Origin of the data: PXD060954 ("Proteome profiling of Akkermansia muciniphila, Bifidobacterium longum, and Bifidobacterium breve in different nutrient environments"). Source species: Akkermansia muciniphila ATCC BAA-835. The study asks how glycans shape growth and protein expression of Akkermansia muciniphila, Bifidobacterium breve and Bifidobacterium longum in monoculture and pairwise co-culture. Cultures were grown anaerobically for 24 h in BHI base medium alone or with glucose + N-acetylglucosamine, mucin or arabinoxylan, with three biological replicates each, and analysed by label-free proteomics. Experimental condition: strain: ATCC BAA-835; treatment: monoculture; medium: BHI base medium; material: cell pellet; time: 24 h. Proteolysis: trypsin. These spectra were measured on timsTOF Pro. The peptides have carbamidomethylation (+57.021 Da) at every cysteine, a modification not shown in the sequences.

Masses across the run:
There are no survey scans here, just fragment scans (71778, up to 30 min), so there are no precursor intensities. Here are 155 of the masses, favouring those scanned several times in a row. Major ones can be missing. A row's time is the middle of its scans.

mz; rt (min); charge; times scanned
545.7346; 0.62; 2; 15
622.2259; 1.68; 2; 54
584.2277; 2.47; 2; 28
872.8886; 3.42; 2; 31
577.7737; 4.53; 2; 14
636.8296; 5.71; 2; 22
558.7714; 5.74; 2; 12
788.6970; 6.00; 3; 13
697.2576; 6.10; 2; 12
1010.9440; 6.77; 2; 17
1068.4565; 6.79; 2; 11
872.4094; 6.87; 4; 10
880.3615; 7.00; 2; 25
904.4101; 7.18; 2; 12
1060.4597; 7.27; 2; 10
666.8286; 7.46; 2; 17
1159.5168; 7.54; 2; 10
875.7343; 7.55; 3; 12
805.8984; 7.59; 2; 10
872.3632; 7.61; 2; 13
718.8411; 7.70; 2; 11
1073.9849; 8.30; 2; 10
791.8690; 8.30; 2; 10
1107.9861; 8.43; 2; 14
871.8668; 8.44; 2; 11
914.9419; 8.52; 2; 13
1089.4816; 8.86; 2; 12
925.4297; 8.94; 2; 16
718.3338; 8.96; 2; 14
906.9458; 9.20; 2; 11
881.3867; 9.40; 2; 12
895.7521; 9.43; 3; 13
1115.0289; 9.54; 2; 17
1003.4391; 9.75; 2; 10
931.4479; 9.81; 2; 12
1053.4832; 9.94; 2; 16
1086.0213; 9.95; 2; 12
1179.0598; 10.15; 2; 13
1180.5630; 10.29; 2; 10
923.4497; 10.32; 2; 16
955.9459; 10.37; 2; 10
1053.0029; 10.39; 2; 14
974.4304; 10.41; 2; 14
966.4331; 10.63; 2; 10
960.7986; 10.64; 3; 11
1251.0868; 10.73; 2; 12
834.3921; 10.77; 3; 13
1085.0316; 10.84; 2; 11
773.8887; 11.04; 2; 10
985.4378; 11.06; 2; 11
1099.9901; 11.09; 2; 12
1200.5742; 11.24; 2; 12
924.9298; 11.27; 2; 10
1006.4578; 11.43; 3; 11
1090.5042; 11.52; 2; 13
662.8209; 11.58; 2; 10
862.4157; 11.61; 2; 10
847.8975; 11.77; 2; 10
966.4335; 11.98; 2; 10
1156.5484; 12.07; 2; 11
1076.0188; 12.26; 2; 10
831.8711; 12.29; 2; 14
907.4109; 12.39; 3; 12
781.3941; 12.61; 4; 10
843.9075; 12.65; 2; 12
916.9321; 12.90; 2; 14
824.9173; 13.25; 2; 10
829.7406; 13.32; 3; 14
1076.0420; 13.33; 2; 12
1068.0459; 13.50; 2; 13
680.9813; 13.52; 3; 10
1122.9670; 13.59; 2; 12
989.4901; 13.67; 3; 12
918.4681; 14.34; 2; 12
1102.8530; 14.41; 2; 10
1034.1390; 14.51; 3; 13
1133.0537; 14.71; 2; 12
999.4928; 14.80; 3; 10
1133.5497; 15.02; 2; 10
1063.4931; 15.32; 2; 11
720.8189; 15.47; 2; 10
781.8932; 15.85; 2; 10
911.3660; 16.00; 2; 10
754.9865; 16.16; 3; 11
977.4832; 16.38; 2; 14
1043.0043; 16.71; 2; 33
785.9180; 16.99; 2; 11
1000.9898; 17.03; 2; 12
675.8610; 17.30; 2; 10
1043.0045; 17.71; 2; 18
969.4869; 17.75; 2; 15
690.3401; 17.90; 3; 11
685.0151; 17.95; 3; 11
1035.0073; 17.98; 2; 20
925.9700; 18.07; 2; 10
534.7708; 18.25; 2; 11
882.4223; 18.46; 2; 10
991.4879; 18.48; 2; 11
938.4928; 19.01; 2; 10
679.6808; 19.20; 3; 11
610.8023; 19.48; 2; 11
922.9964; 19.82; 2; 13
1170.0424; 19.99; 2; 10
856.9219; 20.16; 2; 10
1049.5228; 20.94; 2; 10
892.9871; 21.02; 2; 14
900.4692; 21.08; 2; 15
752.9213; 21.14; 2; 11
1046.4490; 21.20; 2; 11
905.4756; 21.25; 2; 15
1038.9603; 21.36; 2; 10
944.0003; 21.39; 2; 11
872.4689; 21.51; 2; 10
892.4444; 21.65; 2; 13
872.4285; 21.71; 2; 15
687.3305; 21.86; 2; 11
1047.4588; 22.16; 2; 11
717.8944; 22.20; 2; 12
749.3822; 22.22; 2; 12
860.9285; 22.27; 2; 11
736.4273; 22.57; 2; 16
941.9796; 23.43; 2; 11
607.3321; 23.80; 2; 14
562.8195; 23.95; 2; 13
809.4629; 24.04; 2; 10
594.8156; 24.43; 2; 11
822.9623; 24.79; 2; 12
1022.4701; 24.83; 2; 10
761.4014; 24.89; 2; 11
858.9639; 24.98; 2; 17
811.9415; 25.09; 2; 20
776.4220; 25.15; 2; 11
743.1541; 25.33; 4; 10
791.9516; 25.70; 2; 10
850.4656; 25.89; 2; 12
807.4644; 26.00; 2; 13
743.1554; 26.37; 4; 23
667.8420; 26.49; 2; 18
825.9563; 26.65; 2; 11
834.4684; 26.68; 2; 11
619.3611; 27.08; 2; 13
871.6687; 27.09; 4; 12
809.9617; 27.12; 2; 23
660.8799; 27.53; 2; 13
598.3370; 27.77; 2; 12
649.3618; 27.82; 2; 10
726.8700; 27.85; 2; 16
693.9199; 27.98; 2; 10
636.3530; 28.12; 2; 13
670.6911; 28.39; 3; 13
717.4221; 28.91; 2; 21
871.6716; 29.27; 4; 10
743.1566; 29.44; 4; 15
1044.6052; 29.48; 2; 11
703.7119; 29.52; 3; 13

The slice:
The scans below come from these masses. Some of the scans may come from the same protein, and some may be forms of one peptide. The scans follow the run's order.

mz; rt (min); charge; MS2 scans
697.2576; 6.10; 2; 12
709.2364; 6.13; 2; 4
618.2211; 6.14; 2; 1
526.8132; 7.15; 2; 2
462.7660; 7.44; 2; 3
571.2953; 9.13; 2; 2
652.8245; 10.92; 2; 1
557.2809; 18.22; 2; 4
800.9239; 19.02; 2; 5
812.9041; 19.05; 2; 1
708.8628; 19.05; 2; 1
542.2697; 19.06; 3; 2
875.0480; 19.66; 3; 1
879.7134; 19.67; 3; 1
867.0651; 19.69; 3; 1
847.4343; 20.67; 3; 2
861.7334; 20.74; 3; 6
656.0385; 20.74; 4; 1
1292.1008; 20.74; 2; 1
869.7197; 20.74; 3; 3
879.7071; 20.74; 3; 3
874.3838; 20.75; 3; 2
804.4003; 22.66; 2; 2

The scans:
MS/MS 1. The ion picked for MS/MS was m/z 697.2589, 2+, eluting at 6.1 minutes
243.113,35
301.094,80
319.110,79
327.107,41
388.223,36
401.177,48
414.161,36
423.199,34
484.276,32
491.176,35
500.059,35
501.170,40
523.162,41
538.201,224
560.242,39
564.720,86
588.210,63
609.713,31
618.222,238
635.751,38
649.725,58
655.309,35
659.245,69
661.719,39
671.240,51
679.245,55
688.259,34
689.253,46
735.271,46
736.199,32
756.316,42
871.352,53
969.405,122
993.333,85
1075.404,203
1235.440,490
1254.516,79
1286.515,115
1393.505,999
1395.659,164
First choice: ASCPDGACSSSASH
Est. probability: 0.90
From: Rubrerythrin diiron-binding domain-containing protein (Amuc_2055, B2UP94)
Peaks accounted for:
m/z 243.113: y2
m/z 301.094: b3-18
m/z 319.110: b3
m/z 401.177: y4
m/z 538.201: y11(2+)
m/z 588.210: b6
m/z 618.222: y12(2+)
m/z 659.245: b7
m/z 688.259: prec-18(2+)
m/z 735.271: y7
m/z 993.333: b10
m/z 1075.404: y11
m/z 1235.440: y12
m/z 1393.505: prec

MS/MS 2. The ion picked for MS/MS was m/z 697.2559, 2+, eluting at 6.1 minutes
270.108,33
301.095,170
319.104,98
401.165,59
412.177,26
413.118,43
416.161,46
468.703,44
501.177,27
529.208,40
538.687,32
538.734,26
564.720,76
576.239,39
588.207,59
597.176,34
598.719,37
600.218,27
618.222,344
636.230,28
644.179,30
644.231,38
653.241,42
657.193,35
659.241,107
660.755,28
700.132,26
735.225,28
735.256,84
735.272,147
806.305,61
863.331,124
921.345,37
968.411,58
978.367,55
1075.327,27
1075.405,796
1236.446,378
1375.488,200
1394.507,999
The same precursor as scan 1 and at about the same time. The peaks in common include scan 1's b3, b6, b7, y7, y11 and y12(2+).
First choice: ASCPDGACSSSASH
Est. probability: 0.90
From: Rubrerythrin diiron-binding domain-containing protein (Amuc_2055, B2UP94)
Peaks accounted for:
m/z 270.108: PDG internal
m/z 301.095: b3-18
m/z 319.104: b3
m/z 416.161: b4
m/z 501.177: PDGAC internal
m/z 529.208: y11-18(2+)
m/z 588.207: b6
m/z 618.222: y12(2+)
m/z 659.241: b7
m/z 735.272: y7
m/z 806.305: y8
m/z 863.331: y9
m/z 978.367: y10
m/z 1075.405: y11

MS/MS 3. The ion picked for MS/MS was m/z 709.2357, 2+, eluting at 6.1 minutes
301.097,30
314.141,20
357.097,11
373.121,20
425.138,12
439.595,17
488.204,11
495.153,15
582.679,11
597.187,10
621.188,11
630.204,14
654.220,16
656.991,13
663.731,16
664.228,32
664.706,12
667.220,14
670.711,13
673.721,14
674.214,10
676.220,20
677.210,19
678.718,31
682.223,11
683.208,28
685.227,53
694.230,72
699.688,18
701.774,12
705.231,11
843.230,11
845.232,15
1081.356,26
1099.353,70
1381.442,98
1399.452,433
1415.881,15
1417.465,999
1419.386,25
First choice: ASCPDGACSSSASH and an aluminium ion in place of three protons (+23.958 Da), position not fixed by the fragments
Est. probability: 0.40
From: Rubrerythrin diiron-binding domain-containing protein (Amuc_2055, B2UP94), if the peptide is right
Peaks accounted for:
m/z 301.097: b3-18
m/z 314.141: y3
m/z 488.204: y5
m/z 621.188: y12-18(2+)
m/z 630.204: y12(2+)
m/z 664.706: y13-18(2+)
m/z 673.721: y13(2+)
m/z 683.208: b7
m/z 843.230: b8
m/z 1081.356: y11-18
m/z 1099.353: y11
m/z 1417.465: prec

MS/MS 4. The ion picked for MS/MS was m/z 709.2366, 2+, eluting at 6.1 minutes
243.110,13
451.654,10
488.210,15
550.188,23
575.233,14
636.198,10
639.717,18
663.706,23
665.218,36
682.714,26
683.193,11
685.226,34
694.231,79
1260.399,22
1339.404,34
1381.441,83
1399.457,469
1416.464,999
First choice: ASCPDGACSSSASH with an aluminium ion in place of three protons (+23.958 Da) (unlocalised)
Est. probability: 0.40
From: Rubrerythrin diiron-binding domain-containing protein (Amuc_2055, B2UP94), if the peptide is right
Peaks accounted for:
m/z 243.110: y2
m/z 488.210: y5
m/z 550.188: y11(2+)
m/z 575.233: y6
m/z 683.193: b7

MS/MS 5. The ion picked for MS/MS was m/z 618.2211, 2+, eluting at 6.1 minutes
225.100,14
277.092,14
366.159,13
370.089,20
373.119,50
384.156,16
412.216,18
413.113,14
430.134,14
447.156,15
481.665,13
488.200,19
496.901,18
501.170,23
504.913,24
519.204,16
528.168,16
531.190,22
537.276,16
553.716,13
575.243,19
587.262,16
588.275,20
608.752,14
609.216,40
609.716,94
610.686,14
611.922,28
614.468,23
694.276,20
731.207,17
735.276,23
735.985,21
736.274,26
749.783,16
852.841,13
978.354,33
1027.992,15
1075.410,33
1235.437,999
Against scan 2, the neutral mass is about 158.07 Da lighter. The peaks in common include that scan's y7, y10 and y11. Moved by the same mass: scan 2's b6 to 430.134 (b4 here), b7 to 501.170 (b5 here).
First choice: CPDGACSSSASH
Est. probability: 0.90
From: Rubrerythrin diiron-binding domain-containing protein (Amuc_2055, B2UP94)
Peaks accounted for:
m/z 225.100: y2-18
m/z 373.119: b3
m/z 430.134: b4
m/z 501.170: b5
m/z 575.243: y6
m/z 609.216: prec-18(2+)
m/z 609.716: prec-17(2+)
m/z 735.276: y7
m/z 978.354: y10
m/z 1075.410: y11
m/z 1235.437: prec

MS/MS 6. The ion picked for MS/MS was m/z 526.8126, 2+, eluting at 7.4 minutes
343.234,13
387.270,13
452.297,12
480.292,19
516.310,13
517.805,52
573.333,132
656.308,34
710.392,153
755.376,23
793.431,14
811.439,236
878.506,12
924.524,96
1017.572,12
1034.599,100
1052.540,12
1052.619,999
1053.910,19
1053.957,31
First choice: KLTHGELVR
Est. probability: 0.99
From: Rubrerythrin diiron-binding domain-containing protein (Amuc_2055, B2UP94)
Peaks accounted for:
m/z 343.234: b3
m/z 387.270: y3
m/z 452.297: a4
m/z 480.292: b4
m/z 516.310: y4
m/z 517.805: prec-18(2+)
m/z 573.333: y5
m/z 710.392: y6
m/z 793.431: y7-18
m/z 811.439: y7
m/z 878.506: b8
m/z 924.524: y8
m/z 1052.619: prec

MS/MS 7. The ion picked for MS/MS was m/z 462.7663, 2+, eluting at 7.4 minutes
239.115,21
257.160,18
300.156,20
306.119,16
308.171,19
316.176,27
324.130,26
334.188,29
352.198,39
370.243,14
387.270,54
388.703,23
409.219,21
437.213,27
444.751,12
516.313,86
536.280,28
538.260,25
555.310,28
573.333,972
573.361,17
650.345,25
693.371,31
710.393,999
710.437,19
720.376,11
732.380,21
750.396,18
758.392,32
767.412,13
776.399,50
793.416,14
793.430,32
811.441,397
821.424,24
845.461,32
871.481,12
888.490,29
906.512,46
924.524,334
Relative to scan 6, the neutral mass is about 128.09 Da lighter. Recurring here: scan 6's y3, y4, y5, y6 and y7. Shifted by that mass: that scan's b4 to 352.198 (b3 here).
First choice: LTHGELVR
Est. probability: 0.99
From: Rubrerythrin diiron-binding domain-containing protein (Amuc_2055, B2UP94)
Peaks accounted for:
m/z 239.115: TH internal
m/z 257.160: y2-17
m/z 300.156: GEL internal
m/z 306.119: HGE-18 internal
m/z 324.130: HGE internal
m/z 334.188: b3-18
m/z 352.198: b3
m/z 370.243: y3-17
m/z 387.270: y3
m/z 409.219: b4
m/z 437.213: HGEL internal
m/z 516.313: y4
m/z 538.260: b5
m/z 573.333: y5
m/z 693.371: y6-17
m/z 710.393: y6
m/z 793.430: y7-18
m/z 811.441: y7
m/z 924.524: prec

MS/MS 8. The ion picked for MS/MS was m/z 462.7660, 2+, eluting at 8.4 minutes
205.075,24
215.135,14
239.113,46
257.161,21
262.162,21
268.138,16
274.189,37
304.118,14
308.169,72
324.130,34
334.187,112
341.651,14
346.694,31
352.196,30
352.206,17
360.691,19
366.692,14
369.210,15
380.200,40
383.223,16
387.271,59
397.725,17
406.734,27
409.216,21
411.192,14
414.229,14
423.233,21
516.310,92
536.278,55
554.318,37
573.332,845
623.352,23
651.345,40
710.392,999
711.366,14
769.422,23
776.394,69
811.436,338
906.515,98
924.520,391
Same precursor as scan 7. The peaks in common include that scan's b3, b4, y3, y4, y5, y6 and y7.
First choice: LTHGELVR
Est. probability: 0.99
From: Rubrerythrin diiron-binding domain-containing protein (Amuc_2055, B2UP94)
Peaks accounted for:
m/z 215.135: b2
m/z 239.113: TH internal
m/z 257.161: y2-17
m/z 274.189: y2
m/z 324.130: HGE internal
m/z 334.187: b3-18
m/z 346.694: y6-18(2+)
m/z 352.196: b3
m/z 387.271: y3
m/z 409.216: b4
m/z 516.310: y4
m/z 573.332: y5
m/z 623.352: a6
m/z 651.345: b6
m/z 710.392: y6
m/z 811.436: y7
m/z 924.520: prec

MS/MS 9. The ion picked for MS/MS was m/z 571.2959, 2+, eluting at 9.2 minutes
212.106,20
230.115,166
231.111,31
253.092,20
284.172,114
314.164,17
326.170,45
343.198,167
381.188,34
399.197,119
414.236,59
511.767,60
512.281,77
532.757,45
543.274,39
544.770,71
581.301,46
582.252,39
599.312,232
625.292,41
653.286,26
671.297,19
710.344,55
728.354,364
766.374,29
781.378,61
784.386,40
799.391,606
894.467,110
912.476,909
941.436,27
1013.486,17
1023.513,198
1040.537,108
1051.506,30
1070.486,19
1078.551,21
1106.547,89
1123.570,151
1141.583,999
First choice: TQLAESIDHK
Est. probability: 0.99
From: Rubrerythrin diiron-binding domain-containing protein (Amuc_2055, B2UP94)
Peaks accounted for:
m/z 212.106: b2-18
m/z 230.115: b2
m/z 253.092: DH internal
m/z 284.172: y2
m/z 326.170: b3-17
m/z 343.198: b3
m/z 381.188: y3-18
m/z 399.197: y3
m/z 414.236: b4
m/z 511.767: y9-18(2+)
m/z 512.281: y4
m/z 543.274: b5
m/z 581.301: y5-18
m/z 599.312: y5
m/z 710.344: y6-18
m/z 728.354: y6
m/z 781.378: y7-18
m/z 799.391: y7
m/z 894.467: y8-18
m/z 912.476: y8
m/z 1023.513: y9-17
m/z 1040.537: y9
m/z 1141.583: prec

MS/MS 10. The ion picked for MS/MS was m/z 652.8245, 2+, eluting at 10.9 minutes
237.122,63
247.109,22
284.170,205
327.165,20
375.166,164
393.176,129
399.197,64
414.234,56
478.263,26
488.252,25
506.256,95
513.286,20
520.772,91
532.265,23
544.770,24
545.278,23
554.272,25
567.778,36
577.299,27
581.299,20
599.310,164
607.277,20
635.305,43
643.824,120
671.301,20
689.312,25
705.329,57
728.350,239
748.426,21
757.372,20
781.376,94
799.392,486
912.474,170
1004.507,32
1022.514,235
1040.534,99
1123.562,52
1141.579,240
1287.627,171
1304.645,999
Compared with scan 9, this peptide measures about 163.06 Da heavier. Recurring here: scan 9's y2, y3, y5, y6, y7, y8 and y9. Shifted by that mass: scan 9's b2 to 393.176 (b3 here), b3 to 506.256 (b4 here), b4 to 577.299 (b5 here).
First choice: YTQLAESIDHK
Est. probability: 0.99
From: Rubrerythrin diiron-binding domain-containing protein (Amuc_2055, B2UP94)
Peaks accounted for:
m/z 237.122: a2
m/z 247.109: b2-18
m/z 284.170: y2
m/z 375.166: b3-18
m/z 393.176: b3
m/z 399.197: y3
m/z 414.234: TQLA internal
m/z 478.263: a4
m/z 488.252: b4-18
m/z 506.256: b4
m/z 520.772: y9(2+)
m/z 577.299: b5
m/z 581.299: y5-18
m/z 599.310: y5
m/z 643.824: prec-18(2+)
m/z 689.312: b6-17
m/z 728.350: y6
m/z 781.376: y7-18
m/z 799.392: y7
m/z 912.474: y8
m/z 1022.514: y9-18
m/z 1040.534: y9
m/z 1123.562: y10-18
m/z 1141.579: y10
m/z 1304.645: prec

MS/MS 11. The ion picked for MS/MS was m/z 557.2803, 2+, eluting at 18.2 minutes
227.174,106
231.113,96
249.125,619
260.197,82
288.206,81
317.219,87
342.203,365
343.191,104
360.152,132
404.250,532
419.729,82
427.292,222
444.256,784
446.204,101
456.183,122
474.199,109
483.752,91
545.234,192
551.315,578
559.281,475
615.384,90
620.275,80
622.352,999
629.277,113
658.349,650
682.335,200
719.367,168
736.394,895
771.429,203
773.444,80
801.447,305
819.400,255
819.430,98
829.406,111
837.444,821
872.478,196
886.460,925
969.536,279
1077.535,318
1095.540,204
First choice: EFTNAFSGLK
Est. probability: 0.99
From: Rubrerythrin diiron-binding domain-containing protein (Amuc_2055, B2UP94)
Peaks accounted for:
m/z 249.125: a2
m/z 260.197: y2
m/z 317.219: y3
m/z 360.152: b3-18
m/z 404.250: y4
m/z 474.199: b4-18
m/z 483.752: y9-18(2+)
m/z 545.234: b5-18
m/z 551.315: y5
m/z 622.352: y6
m/z 719.367: y7-17
m/z 736.394: y7
m/z 819.430: y8-18
m/z 837.444: y8

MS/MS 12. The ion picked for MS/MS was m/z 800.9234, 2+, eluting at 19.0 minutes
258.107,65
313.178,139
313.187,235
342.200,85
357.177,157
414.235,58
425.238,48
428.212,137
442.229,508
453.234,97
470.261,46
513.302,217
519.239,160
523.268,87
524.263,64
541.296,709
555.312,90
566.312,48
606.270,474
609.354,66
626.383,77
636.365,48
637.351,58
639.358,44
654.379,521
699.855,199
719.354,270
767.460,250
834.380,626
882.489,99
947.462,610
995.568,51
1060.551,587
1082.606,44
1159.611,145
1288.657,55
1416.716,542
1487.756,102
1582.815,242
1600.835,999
First choice: LAQEVLLDISNEEK
Est. probability: 0.99
From: Rubrerythrin diiron-binding domain-containing protein (Amuc_2055, B2UP94)
Peaks accounted for:
m/z 258.107: QE internal
m/z 313.187: b3
m/z 342.200: EVL internal
m/z 357.177: QEV internal
m/z 414.235: a4
m/z 428.212: AQEV internal
m/z 442.229: b4
m/z 470.261: QEVL internal
m/z 513.302: a5
m/z 519.239: y4
m/z 541.296: b5
m/z 606.270: y5
m/z 626.383: a6
m/z 636.365: b6-18
m/z 637.351: b6-17
m/z 654.379: b6
m/z 699.855: y12-18(2+)
m/z 719.354: y6
m/z 767.460: b7
m/z 834.380: y7
m/z 882.489: b8
m/z 947.462: y8
m/z 995.568: b9
m/z 1060.551: y9
m/z 1082.606: b10
m/z 1159.611: y10
m/z 1288.657: y11
m/z 1416.716: y12
m/z 1487.756: y13
m/z 1600.835: prec

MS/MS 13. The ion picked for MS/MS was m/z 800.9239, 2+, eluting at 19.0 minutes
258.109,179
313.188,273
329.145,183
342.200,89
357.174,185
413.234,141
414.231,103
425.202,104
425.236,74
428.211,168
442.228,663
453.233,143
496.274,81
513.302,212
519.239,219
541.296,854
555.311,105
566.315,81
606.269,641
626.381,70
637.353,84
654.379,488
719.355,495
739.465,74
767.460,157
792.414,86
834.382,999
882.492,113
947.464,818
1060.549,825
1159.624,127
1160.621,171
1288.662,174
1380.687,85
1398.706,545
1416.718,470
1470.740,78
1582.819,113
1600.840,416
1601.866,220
Same precursor as scan 12 and at about the same time. Recurring here: that scan's y5, y6, y7, y8, y9, y10, y11 and y12.
First choice: LAQEVLLDISNEEK
Est. probability: 0.99
From: Rubrerythrin diiron-binding domain-containing protein (Amuc_2055, B2UP94)
Peaks accounted for:
m/z 258.109: QE internal
m/z 313.188: b3
m/z 329.145: AQE internal
m/z 342.200: EVL internal
m/z 357.174: QEV internal
m/z 414.231: a4
m/z 425.202: b4-17
m/z 428.211: AQEV internal
m/z 442.228: b4
m/z 513.302: a5
m/z 519.239: y4
m/z 541.296: b5
m/z 606.269: y5
m/z 626.381: a6
m/z 637.353: b6-17
m/z 654.379: b6
m/z 719.355: y6
m/z 739.465: a7
m/z 767.460: b7
m/z 792.414: prec-17(2+)
m/z 834.382: y7
m/z 882.492: b8
m/z 947.464: y8
m/z 1060.549: y9
m/z 1159.624: y10
m/z 1160.621: y10 isotope
m/z 1288.662: y11
m/z 1398.706: y12-18
m/z 1416.718: y12
m/z 1470.740: y13-17
m/z 1600.840: prec

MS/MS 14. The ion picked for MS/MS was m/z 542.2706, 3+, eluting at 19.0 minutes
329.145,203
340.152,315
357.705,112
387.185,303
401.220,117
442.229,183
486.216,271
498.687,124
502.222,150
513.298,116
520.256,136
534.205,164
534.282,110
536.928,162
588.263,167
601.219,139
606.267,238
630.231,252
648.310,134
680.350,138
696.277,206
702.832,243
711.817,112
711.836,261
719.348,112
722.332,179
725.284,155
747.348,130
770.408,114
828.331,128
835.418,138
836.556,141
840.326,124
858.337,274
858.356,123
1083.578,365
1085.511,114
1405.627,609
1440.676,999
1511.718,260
First choice: LAQEVLLDISNEEK with an aluminium ion in place of three protons (+23.958 Da) (unlocalised)
Est. probability: 0.40
From: Rubrerythrin diiron-binding domain-containing protein (Amuc_2055, B2UP94), if the peptide is right
Peaks accounted for:
m/z 329.145: AQE internal
m/z 442.229: b4
m/z 486.216: y8(2+)
m/z 630.231: y5
m/z 711.836: y12-18(2+)
m/z 840.326: y7-18
m/z 858.337: y7
m/z 1440.676: y12
m/z 1511.718: y13

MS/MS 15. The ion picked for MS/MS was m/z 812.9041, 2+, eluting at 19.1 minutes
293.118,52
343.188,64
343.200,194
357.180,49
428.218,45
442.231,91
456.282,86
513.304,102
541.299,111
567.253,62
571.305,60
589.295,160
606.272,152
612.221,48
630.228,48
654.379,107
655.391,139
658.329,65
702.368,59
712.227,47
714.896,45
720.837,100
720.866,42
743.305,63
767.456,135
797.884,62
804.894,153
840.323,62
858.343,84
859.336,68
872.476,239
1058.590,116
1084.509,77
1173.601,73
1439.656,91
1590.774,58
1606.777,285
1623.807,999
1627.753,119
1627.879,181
First choice: LAQEVLLDISNEEK with an aluminium ion in place of three protons (+23.958 Da) (unlocalised)
Est. probability: 0.40
From: Rubrerythrin diiron-binding domain-containing protein (Amuc_2055, B2UP94), if the peptide is right
Peaks accounted for:
m/z 442.231: b4
m/z 513.304: a5
m/z 541.299: b5
m/z 606.272: y5
m/z 654.379: b6
m/z 720.837: y12(2+)
m/z 767.456: b7
m/z 840.323: y7-18
m/z 858.343: y7
m/z 1084.509: y9

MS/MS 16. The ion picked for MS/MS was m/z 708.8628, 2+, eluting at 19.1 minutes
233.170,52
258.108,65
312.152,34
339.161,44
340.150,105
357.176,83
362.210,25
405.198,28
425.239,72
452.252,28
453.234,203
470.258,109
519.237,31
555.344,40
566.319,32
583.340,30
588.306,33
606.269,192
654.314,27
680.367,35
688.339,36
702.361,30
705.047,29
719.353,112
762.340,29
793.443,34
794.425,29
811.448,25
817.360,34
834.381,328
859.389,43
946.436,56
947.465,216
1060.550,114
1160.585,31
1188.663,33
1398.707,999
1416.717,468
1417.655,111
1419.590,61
Against scan 12, this peptide measures about 184.12 Da lighter. The peaks in common include scan 12's y4, y5, y6, y7, y8 and y9. Moved by the same mass: scan 12's b4 to 258.108 (b2 here), b5 to 357.176 (b3 here), b6 to 470.258 (b4 here), b7 to 583.340 (b5 here), b9 to 811.448 (b7 here).
First choice: QEVLLDISNEEK
Est. probability: 0.99
From: Rubrerythrin diiron-binding domain-containing protein (Amuc_2055, B2UP94)
Peaks accounted for:
m/z 258.108: b2
m/z 339.161: b3-18
m/z 340.150: b3-17
m/z 357.176: b3
m/z 405.198: y3
m/z 452.252: b4-18
m/z 453.234: b4-17
m/z 470.258: b4
m/z 519.237: y4
m/z 555.344: a5
m/z 566.319: b5-17
m/z 583.340: b5
m/z 606.269: y5
m/z 680.367: b6-18
m/z 719.353: y6
m/z 793.443: b7-18
m/z 794.425: b7-17
m/z 811.448: b7
m/z 817.360: y7-17
m/z 834.381: y7
m/z 947.465: y8
m/z 1060.550: y9
m/z 1416.717: prec

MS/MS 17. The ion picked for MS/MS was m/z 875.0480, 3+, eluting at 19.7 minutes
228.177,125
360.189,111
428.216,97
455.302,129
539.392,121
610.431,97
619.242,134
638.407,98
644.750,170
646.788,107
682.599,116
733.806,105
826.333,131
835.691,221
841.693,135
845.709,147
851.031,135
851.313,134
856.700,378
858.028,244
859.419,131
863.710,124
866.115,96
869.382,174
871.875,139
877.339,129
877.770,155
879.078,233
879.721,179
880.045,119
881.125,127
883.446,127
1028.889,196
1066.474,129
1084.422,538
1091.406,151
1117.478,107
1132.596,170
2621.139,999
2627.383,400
First choice: no confident match

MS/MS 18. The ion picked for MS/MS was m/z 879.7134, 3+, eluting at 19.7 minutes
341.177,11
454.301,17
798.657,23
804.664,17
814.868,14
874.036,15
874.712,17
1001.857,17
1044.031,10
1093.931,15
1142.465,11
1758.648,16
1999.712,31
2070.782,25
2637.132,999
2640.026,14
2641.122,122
First choice: LLQVLAPDEQGFYDEGM[+15.9949]GETNEK + a calcium ion in place of two protons (+37.947 Da) (site open)
Est. probability: 0.40
From: Rubrerythrin diiron-binding domain-containing protein (Amuc_2055, B2UP94), if the peptide is right
Peaks accounted for:
m/z 454.301: b4
m/z 874.036: prec-17(3+)
m/z 1999.712: y17
m/z 2070.782: y18
m/z 2637.132: prec

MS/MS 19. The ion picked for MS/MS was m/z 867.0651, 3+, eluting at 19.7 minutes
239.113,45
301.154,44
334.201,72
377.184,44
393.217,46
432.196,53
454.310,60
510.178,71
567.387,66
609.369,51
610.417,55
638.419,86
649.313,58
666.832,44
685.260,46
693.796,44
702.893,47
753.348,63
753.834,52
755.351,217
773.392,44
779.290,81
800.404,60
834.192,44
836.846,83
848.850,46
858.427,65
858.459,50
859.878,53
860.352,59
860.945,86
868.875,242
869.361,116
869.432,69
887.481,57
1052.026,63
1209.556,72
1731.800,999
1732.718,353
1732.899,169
First choice: LLQVLAPDEQGFYDEGM[+15.9949]GETNEK
Est. probability: 0.60
From: Rubrerythrin diiron-binding domain-containing protein (Amuc_2055, B2UP94), if the peptide is right
Peaks accounted for:
m/z 454.310: b4
m/z 567.387: b5
m/z 638.419: b6

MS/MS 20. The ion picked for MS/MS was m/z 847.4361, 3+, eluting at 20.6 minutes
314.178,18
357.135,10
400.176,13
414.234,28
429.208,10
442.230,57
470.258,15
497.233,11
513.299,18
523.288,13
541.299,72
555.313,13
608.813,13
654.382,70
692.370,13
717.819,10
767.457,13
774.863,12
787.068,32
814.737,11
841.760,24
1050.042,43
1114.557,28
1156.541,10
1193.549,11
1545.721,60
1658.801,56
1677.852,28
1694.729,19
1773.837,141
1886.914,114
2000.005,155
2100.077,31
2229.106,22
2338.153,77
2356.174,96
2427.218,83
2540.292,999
Compared with scan 13, this peptide measures about 939.45 Da heavier. The peaks in common include scan 13's b4, b5, b6 and b7. Shifted by that mass: that scan's y5 to 1545.721 (y13 here), y6 to 1658.801 (y14 here), y7 to 1773.837 (y15 here), y8 to 1886.914 (y16 here), y9 to 2000.005 (y17 here).
First choice: LAQEVLLDISNEEKEHAGEFLR
Est. probability: 0.90
From: Rubrerythrin diiron-binding domain-containing protein (Amuc_2055, B2UP94)
Peaks accounted for:
m/z 414.234: a4
m/z 442.230: b4
m/z 470.258: QEVL internal
m/z 513.299: a5
m/z 523.288: b5-18
m/z 541.299: b5
m/z 654.382: b6
m/z 692.370: y6
m/z 767.457: b7
m/z 841.760: prec-17(3+)
m/z 1050.042: y18(2+)
m/z 1114.557: y19(2+)
m/z 1545.721: y13
m/z 1658.801: y14
m/z 1773.837: y15
m/z 1886.914: y16
m/z 2000.005: y17
m/z 2338.153: y20-18
m/z 2356.174: y20
m/z 2427.218: y21
m/z 2540.292: prec

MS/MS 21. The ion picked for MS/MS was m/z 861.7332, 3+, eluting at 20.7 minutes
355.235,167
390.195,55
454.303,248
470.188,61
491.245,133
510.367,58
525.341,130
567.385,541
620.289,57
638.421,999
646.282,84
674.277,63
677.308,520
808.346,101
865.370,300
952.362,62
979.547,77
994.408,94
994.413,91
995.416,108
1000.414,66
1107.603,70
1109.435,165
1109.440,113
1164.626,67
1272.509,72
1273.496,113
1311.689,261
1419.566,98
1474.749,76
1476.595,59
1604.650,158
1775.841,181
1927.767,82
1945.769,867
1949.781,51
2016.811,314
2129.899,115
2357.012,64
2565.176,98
First choice: LLQVLAPDEQGFYDEGMGETNEK
Est. probability: 0.99
From: Rubrerythrin diiron-binding domain-containing protein (Amuc_2055, B2UP94)
Peaks accounted for:
m/z 355.235: b3
m/z 390.195: y3
m/z 454.303: b4
m/z 470.188: PDEQ internal
m/z 491.245: y4
m/z 567.385: b5
m/z 620.289: y5
m/z 638.421: b6
m/z 674.277: PDEQGF internal
m/z 677.308: y6
m/z 808.346: y7
m/z 865.370: y8
m/z 979.547: b9
m/z 994.413: y9
m/z 995.416: y9 isotope
m/z 1107.603: b10
m/z 1109.440: y10
m/z 1164.626: b11
m/z 1272.509: y11
m/z 1311.689: b12
m/z 1419.566: y12
m/z 1474.749: b13
m/z 1476.595: y13
m/z 1604.650: y14
m/z 1775.841: b16
m/z 1927.767: y17-18
m/z 1945.769: y17
m/z 2016.811: y18
m/z 2129.899: y19
m/z 2357.012: y21

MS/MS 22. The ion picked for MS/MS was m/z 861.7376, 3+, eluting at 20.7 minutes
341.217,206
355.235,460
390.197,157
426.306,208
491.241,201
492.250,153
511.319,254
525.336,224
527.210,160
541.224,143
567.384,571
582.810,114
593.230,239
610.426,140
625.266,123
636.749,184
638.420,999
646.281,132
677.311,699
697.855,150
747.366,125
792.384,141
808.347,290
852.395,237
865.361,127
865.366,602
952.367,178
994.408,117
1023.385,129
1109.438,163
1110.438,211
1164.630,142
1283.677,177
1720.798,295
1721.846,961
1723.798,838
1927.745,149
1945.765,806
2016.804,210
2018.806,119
Same precursor as scan 21 and at about the same time. The peaks in common include scan 21's y4, y6, y7, y8, y9, y10, y17 and y18.
First choice: LLQVLAPDEQGFYDEGMGETNEK
Est. probability: 0.99
From: Rubrerythrin diiron-binding domain-containing protein (Amuc_2055, B2UP94)
Peaks accounted for:
m/z 341.217: LQV internal
m/z 355.235: b3
m/z 390.197: y3
m/z 491.241: y4
m/z 527.210: PDEQG internal
m/z 567.384: b5
m/z 610.426: a6
m/z 636.749: y11(2+)
m/z 638.420: b6
m/z 677.311: y6
m/z 808.347: y7
m/z 865.366: y8
m/z 994.408: y9
m/z 1109.438: y10
m/z 1110.438: y10 isotope
m/z 1164.630: b11
m/z 1927.745: y17-18
m/z 1945.765: y17
m/z 2016.804: y18

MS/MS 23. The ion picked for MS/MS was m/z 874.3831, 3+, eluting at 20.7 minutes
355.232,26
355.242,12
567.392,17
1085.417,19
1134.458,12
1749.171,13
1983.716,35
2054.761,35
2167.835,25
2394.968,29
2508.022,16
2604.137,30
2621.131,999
First choice: LLQVLAPDEQGFYDEGMGETNEK + a calcium ion in place of two protons (+37.947 Da) (site open)
Est. probability: 0.40
From: Rubrerythrin diiron-binding domain-containing protein (Amuc_2055, B2UP94), if the peptide is right
Peaks accounted for:
m/z 355.232: b3
m/z 567.392: b5
m/z 1983.716: y17
m/z 2054.761: y18
m/z 2167.835: y19
m/z 2394.968: y21
m/z 2508.022: y22
m/z 2621.131: prec

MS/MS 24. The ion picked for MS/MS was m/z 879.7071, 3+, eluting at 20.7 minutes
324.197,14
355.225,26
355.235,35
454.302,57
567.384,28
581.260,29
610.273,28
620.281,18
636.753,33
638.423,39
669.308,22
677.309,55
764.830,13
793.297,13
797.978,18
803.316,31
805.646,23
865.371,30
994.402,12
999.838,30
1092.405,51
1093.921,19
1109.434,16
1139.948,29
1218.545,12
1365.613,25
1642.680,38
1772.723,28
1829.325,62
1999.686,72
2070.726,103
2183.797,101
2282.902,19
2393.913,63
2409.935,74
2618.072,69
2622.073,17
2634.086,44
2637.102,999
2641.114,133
First choice: LLQVLAP[+15.9949]DEQGFYDEGMGETNEK + a calcium ion in place of two protons (+37.947 Da) (site open)
Est. probability: 0.35
From: Rubrerythrin diiron-binding domain-containing protein (Amuc_2055, B2UP94), if the peptide is right
Peaks accounted for:
m/z 355.235: b3
m/z 454.302: b4
m/z 567.384: b5
m/z 620.281: y5
m/z 638.423: b6
m/z 677.309: y6
m/z 865.371: y8
m/z 994.402: y9
m/z 1092.405: y19(2+)
m/z 1999.686: y17
m/z 2070.726: y18
m/z 2183.797: y19
m/z 2282.902: y20
m/z 2393.913: y21-17

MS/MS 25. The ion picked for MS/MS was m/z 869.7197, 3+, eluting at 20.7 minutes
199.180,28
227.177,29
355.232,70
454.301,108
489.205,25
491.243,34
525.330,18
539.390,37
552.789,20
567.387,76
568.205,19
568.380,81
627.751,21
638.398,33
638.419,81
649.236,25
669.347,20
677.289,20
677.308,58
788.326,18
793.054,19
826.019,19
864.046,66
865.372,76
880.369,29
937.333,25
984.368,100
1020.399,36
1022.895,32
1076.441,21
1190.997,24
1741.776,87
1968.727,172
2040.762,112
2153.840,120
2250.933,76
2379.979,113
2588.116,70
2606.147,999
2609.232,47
First choice: LLQVLAPDEQGFYDEGMGETNEK with an aluminium ion in place of three protons (+23.958 Da); the site is not settled
Est. probability: 0.40
From: Rubrerythrin diiron-binding domain-containing protein (Amuc_2055, B2UP94), if the peptide is right
Peaks accounted for:
m/z 199.180: a2
m/z 227.177: b2
m/z 355.232: b3
m/z 454.301: b4
m/z 489.205: y9-17(2+)
m/z 491.243: y4
m/z 539.390: a5
m/z 567.387: b5
m/z 627.751: y11-18(2+)
m/z 638.419: b6
m/z 677.308: y6
m/z 864.046: prec-17(3+)
m/z 865.372: y8
m/z 1190.997: y21(2+)
m/z 2040.762: y18
m/z 2153.840: y19

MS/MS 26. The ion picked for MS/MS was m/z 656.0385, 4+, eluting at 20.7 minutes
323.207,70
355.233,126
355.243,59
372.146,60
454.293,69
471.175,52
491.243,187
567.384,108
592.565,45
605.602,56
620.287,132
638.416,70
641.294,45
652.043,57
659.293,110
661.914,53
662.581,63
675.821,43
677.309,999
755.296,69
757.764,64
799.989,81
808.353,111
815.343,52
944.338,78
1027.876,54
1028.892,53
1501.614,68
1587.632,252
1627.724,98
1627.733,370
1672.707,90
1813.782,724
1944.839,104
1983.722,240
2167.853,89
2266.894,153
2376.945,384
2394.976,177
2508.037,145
Compared with scan 22, the neutral mass is about 37.93 Da heavier. The peaks in common include that scan's b3, b5, b6, y4, y6 and y7. Moved by the same mass: scan 22's y17 to 1983.722.
First choice: LLQVLAPDEQGFYDEGMGETNEK with a calcium ion in place of two protons (+37.947 Da) (unlocalised)
Est. probability: 0.90
From: Rubrerythrin diiron-binding domain-containing protein (Amuc_2055, B2UP94)
Peaks accounted for:
m/z 355.233: b3
m/z 491.243: y4
m/z 567.384: b5
m/z 620.287: y5
m/z 638.416: b6
m/z 659.293: y6-18
m/z 677.309: y6
m/z 757.764: y13(2+)
m/z 808.353: y7
m/z 1027.876: y18(2+)
m/z 1627.733: b14
m/z 1813.782: b16
m/z 1944.839: b17
m/z 1983.722: y17
m/z 2167.853: y19
m/z 2266.894: y20
m/z 2376.945: y21-18
m/z 2394.976: y21
m/z 2508.037: y22

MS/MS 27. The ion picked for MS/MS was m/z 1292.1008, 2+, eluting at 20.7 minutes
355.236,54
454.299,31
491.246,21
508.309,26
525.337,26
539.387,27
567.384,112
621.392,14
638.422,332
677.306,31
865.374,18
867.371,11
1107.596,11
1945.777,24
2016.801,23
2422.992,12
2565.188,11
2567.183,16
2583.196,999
The same neutral mass as scan 22, in a different charge state and at about the same time. The peaks in common include scan 22's b3, b5, b6, y4, y6, y8, y17 and y18.
First choice: LLQVLAPDEQGFYDEGMGETNEK
Est. probability: 0.90
From: Rubrerythrin diiron-binding domain-containing protein (Amuc_2055, B2UP94)
Peaks accounted for:
m/z 355.236: b3
m/z 454.299: b4
m/z 491.246: y4
m/z 539.387: a5
m/z 567.384: b5
m/z 621.392: b6-17
m/z 638.422: b6
m/z 677.306: y6
m/z 865.374: y8
m/z 1107.596: b10
m/z 1945.777: y17
m/z 2016.801: y18
m/z 2583.196: prec

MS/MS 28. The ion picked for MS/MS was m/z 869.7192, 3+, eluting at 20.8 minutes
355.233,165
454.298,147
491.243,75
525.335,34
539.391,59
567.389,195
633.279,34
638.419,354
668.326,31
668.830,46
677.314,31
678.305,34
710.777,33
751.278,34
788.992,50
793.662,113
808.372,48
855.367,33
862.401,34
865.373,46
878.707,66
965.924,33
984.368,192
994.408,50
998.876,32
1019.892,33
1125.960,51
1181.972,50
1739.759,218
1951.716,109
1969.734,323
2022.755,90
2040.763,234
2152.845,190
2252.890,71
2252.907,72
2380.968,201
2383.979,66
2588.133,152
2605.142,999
First choice: LLQVLAPDEQGFYDEGMGETNEK with an aluminium ion in place of three protons (+23.958 Da) (unlocalised)
Est. probability: 0.40
From: Rubrerythrin diiron-binding domain-containing protein (Amuc_2055, B2UP94), if the peptide is right
Peaks accounted for:
m/z 355.233: b3
m/z 454.298: b4
m/z 491.243: y4
m/z 539.391: a5
m/z 567.389: b5
m/z 638.419: b6
m/z 677.314: y6
m/z 865.373: y8
m/z 994.408: y9
m/z 1181.972: y21-18(2+)
m/z 1951.716: y17-18
m/z 1969.734: y17
m/z 2022.755: y18-18
m/z 2040.763: y18
m/z 2252.907: y20
m/z 2380.968: y21

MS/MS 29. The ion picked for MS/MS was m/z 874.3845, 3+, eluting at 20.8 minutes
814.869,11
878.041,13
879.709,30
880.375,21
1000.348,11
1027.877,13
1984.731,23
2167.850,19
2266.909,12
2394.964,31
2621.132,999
First choice: LLQVLAPDEQGFYDEGMGETNEK plus a potassium ion in place of a proton (+37.956 Da), site not determined
Est. probability: 0.40
From: Rubrerythrin diiron-binding domain-containing protein (Amuc_2055, B2UP94), if the peptide is right
Peaks accounted for:
m/z 1027.877: y18(2+)
m/z 2167.850: y19
m/z 2266.909: y20
m/z 2394.964: y21
m/z 2621.132: prec

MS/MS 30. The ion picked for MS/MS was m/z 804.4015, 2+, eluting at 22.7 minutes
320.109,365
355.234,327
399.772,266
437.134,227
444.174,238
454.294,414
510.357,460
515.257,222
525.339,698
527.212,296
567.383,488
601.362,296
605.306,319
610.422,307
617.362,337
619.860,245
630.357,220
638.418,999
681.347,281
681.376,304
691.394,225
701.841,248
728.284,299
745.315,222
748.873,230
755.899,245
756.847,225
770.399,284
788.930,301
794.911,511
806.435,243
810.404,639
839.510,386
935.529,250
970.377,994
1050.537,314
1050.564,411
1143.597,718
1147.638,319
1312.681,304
Compared with scan 21, the neutral mass is about 975.39 Da lighter. The peaks in common include scan 21's b3, b4, b5 and b6. Moved by the same mass: scan 21's y12 to 444.174 (y3 here), y17 to 970.377 (y8 here).
First choice: LLQVLAPDEQGFYD
Est. probability: 0.75
From: Rubrerythrin diiron-binding domain-containing protein (Amuc_2055, B2UP94), if the peptide is right
Peaks accounted for:
m/z 355.234: b3
m/z 444.174: y3
m/z 454.294: b4
m/z 567.383: b5
m/z 610.422: a6
m/z 638.418: b6
m/z 970.377: y8

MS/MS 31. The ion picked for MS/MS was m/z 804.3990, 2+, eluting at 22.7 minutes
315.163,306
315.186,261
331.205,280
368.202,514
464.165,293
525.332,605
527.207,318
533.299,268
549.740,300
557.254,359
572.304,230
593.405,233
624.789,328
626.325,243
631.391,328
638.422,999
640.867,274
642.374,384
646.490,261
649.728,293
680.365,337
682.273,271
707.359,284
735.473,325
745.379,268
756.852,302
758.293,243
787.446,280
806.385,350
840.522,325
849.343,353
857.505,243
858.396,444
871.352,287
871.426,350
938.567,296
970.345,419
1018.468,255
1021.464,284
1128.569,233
First choice: LLQVLAPDEQGFYD
Est. probability: 0.45
From: Rubrerythrin diiron-binding domain-containing protein (Amuc_2055, B2UP94), if the peptide is right
Peaks accounted for:
m/z 638.422: b6
m/z 735.473: b7
m/z 758.293: y6

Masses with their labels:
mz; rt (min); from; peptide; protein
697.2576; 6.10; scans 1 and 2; ASCPDGACSSSASH; Rubrerythrin diiron-binding domain-containing protein (B2UP94)
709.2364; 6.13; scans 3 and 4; ASCPDGACSSSASH, carrying an aluminium ion in place of three protons (+23.958 Da) at an undetermined site (only a guess); Rubrerythrin diiron-binding domain-containing protein (B2UP94), if the peptide is right
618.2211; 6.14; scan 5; CPDGACSSSASH; Rubrerythrin diiron-binding domain-containing protein (B2UP94)
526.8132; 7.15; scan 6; KLTHGELVR; Rubrerythrin diiron-binding domain-containing protein (B2UP94)
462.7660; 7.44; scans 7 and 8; LTHGELVR; Rubrerythrin diiron-binding domain-containing protein (B2UP94)
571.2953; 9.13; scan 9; TQLAESIDHK; Rubrerythrin diiron-binding domain-containing protein (B2UP94)
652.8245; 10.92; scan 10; YTQLAESIDHK; Rubrerythrin diiron-binding domain-containing protein (B2UP94)
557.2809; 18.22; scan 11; EFTNAFSGLK; Rubrerythrin diiron-binding domain-containing protein (B2UP94)
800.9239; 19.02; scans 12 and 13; LAQEVLLDISNEEK; Rubrerythrin diiron-binding domain-containing protein (B2UP94)
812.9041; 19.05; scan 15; LAQEVLLDISNEEK with an aluminium ion in place of three protons (+23.958 Da); the site is not settled (only a guess); Rubrerythrin diiron-binding domain-containing protein (B2UP94), if the peptide is right
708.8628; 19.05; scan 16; QEVLLDISNEEK; Rubrerythrin diiron-binding domain-containing protein (B2UP94)
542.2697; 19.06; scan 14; LAQEVLLDISNEEK + an aluminium ion in place of three protons (+23.958 Da) (site open) (only a guess); Rubrerythrin diiron-binding domain-containing protein (B2UP94), if the peptide is right
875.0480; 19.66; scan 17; unlabelled; -
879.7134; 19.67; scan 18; LLQVLAPDEQGFYDEGM[+15.9949]GETNEK + a calcium ion in place of two protons (+37.947 Da) (site open) (only a guess); Rubrerythrin diiron-binding domain-containing protein (B2UP94), if the peptide is right
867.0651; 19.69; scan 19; LLQVLAPDEQGFYDEGM[+15.9949]GETNEK (uncertain); Rubrerythrin diiron-binding domain-containing protein (B2UP94), if the peptide is right
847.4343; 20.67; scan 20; LAQEVLLDISNEEKEHAGEFLR; Rubrerythrin diiron-binding domain-containing protein (B2UP94)
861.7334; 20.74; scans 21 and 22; LLQVLAPDEQGFYDEGMGETNEK; Rubrerythrin diiron-binding domain-containing protein (B2UP94)
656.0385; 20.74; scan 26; LLQVLAPDEQGFYDEGMGETNEK plus a calcium ion in place of two protons (+37.947 Da), site not determined; Rubrerythrin diiron-binding domain-containing protein (B2UP94)
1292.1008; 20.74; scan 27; LLQVLAPDEQGFYDEGMGETNEK; Rubrerythrin diiron-binding domain-containing protein (B2UP94)
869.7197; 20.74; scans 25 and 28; LLQVLAPDEQGFYDEGMGETNEK, carrying an aluminium ion in place of three protons (+23.958 Da) at an undetermined site (only a guess); Rubrerythrin diiron-binding domain-containing protein (B2UP94), if the peptide is right
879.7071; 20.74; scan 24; LLQVLAP[+15.9949]DEQGFYDEGMGETNEK with a calcium ion in place of two protons (+37.947 Da) (unlocalised) (only a guess); Rubrerythrin diiron-binding domain-containing protein (B2UP94), if the peptide is right
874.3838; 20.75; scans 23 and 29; LLQVLAPDEQGFYDEGMGETNEK with a calcium ion in place of two protons (+37.947 Da) (unlocalised) (only a guess); Rubrerythrin diiron-binding domain-containing protein (B2UP94), if the peptide is right
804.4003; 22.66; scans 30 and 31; LLQVLAPDEQGFYD (uncertain); Rubrerythrin diiron-binding domain-containing protein (B2UP94), if the peptide is right

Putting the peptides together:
- Scans 1, 2, 5, 6, 7, 8, 9, 10, 11, 12, 13, 16, 20, 21, 22, 26 and 27: 11 peptides of Rubrerythrin diiron-binding domain-containing protein (Amuc_2055, B2UP94). These scans cover residues 3-12, 16-24, 40-95 and 101-114 of its 114 residues. Scans 3, 4, 14, 15, 18, 19, 23, 24, 25, 28, 29, 30 and 31 may belong here too.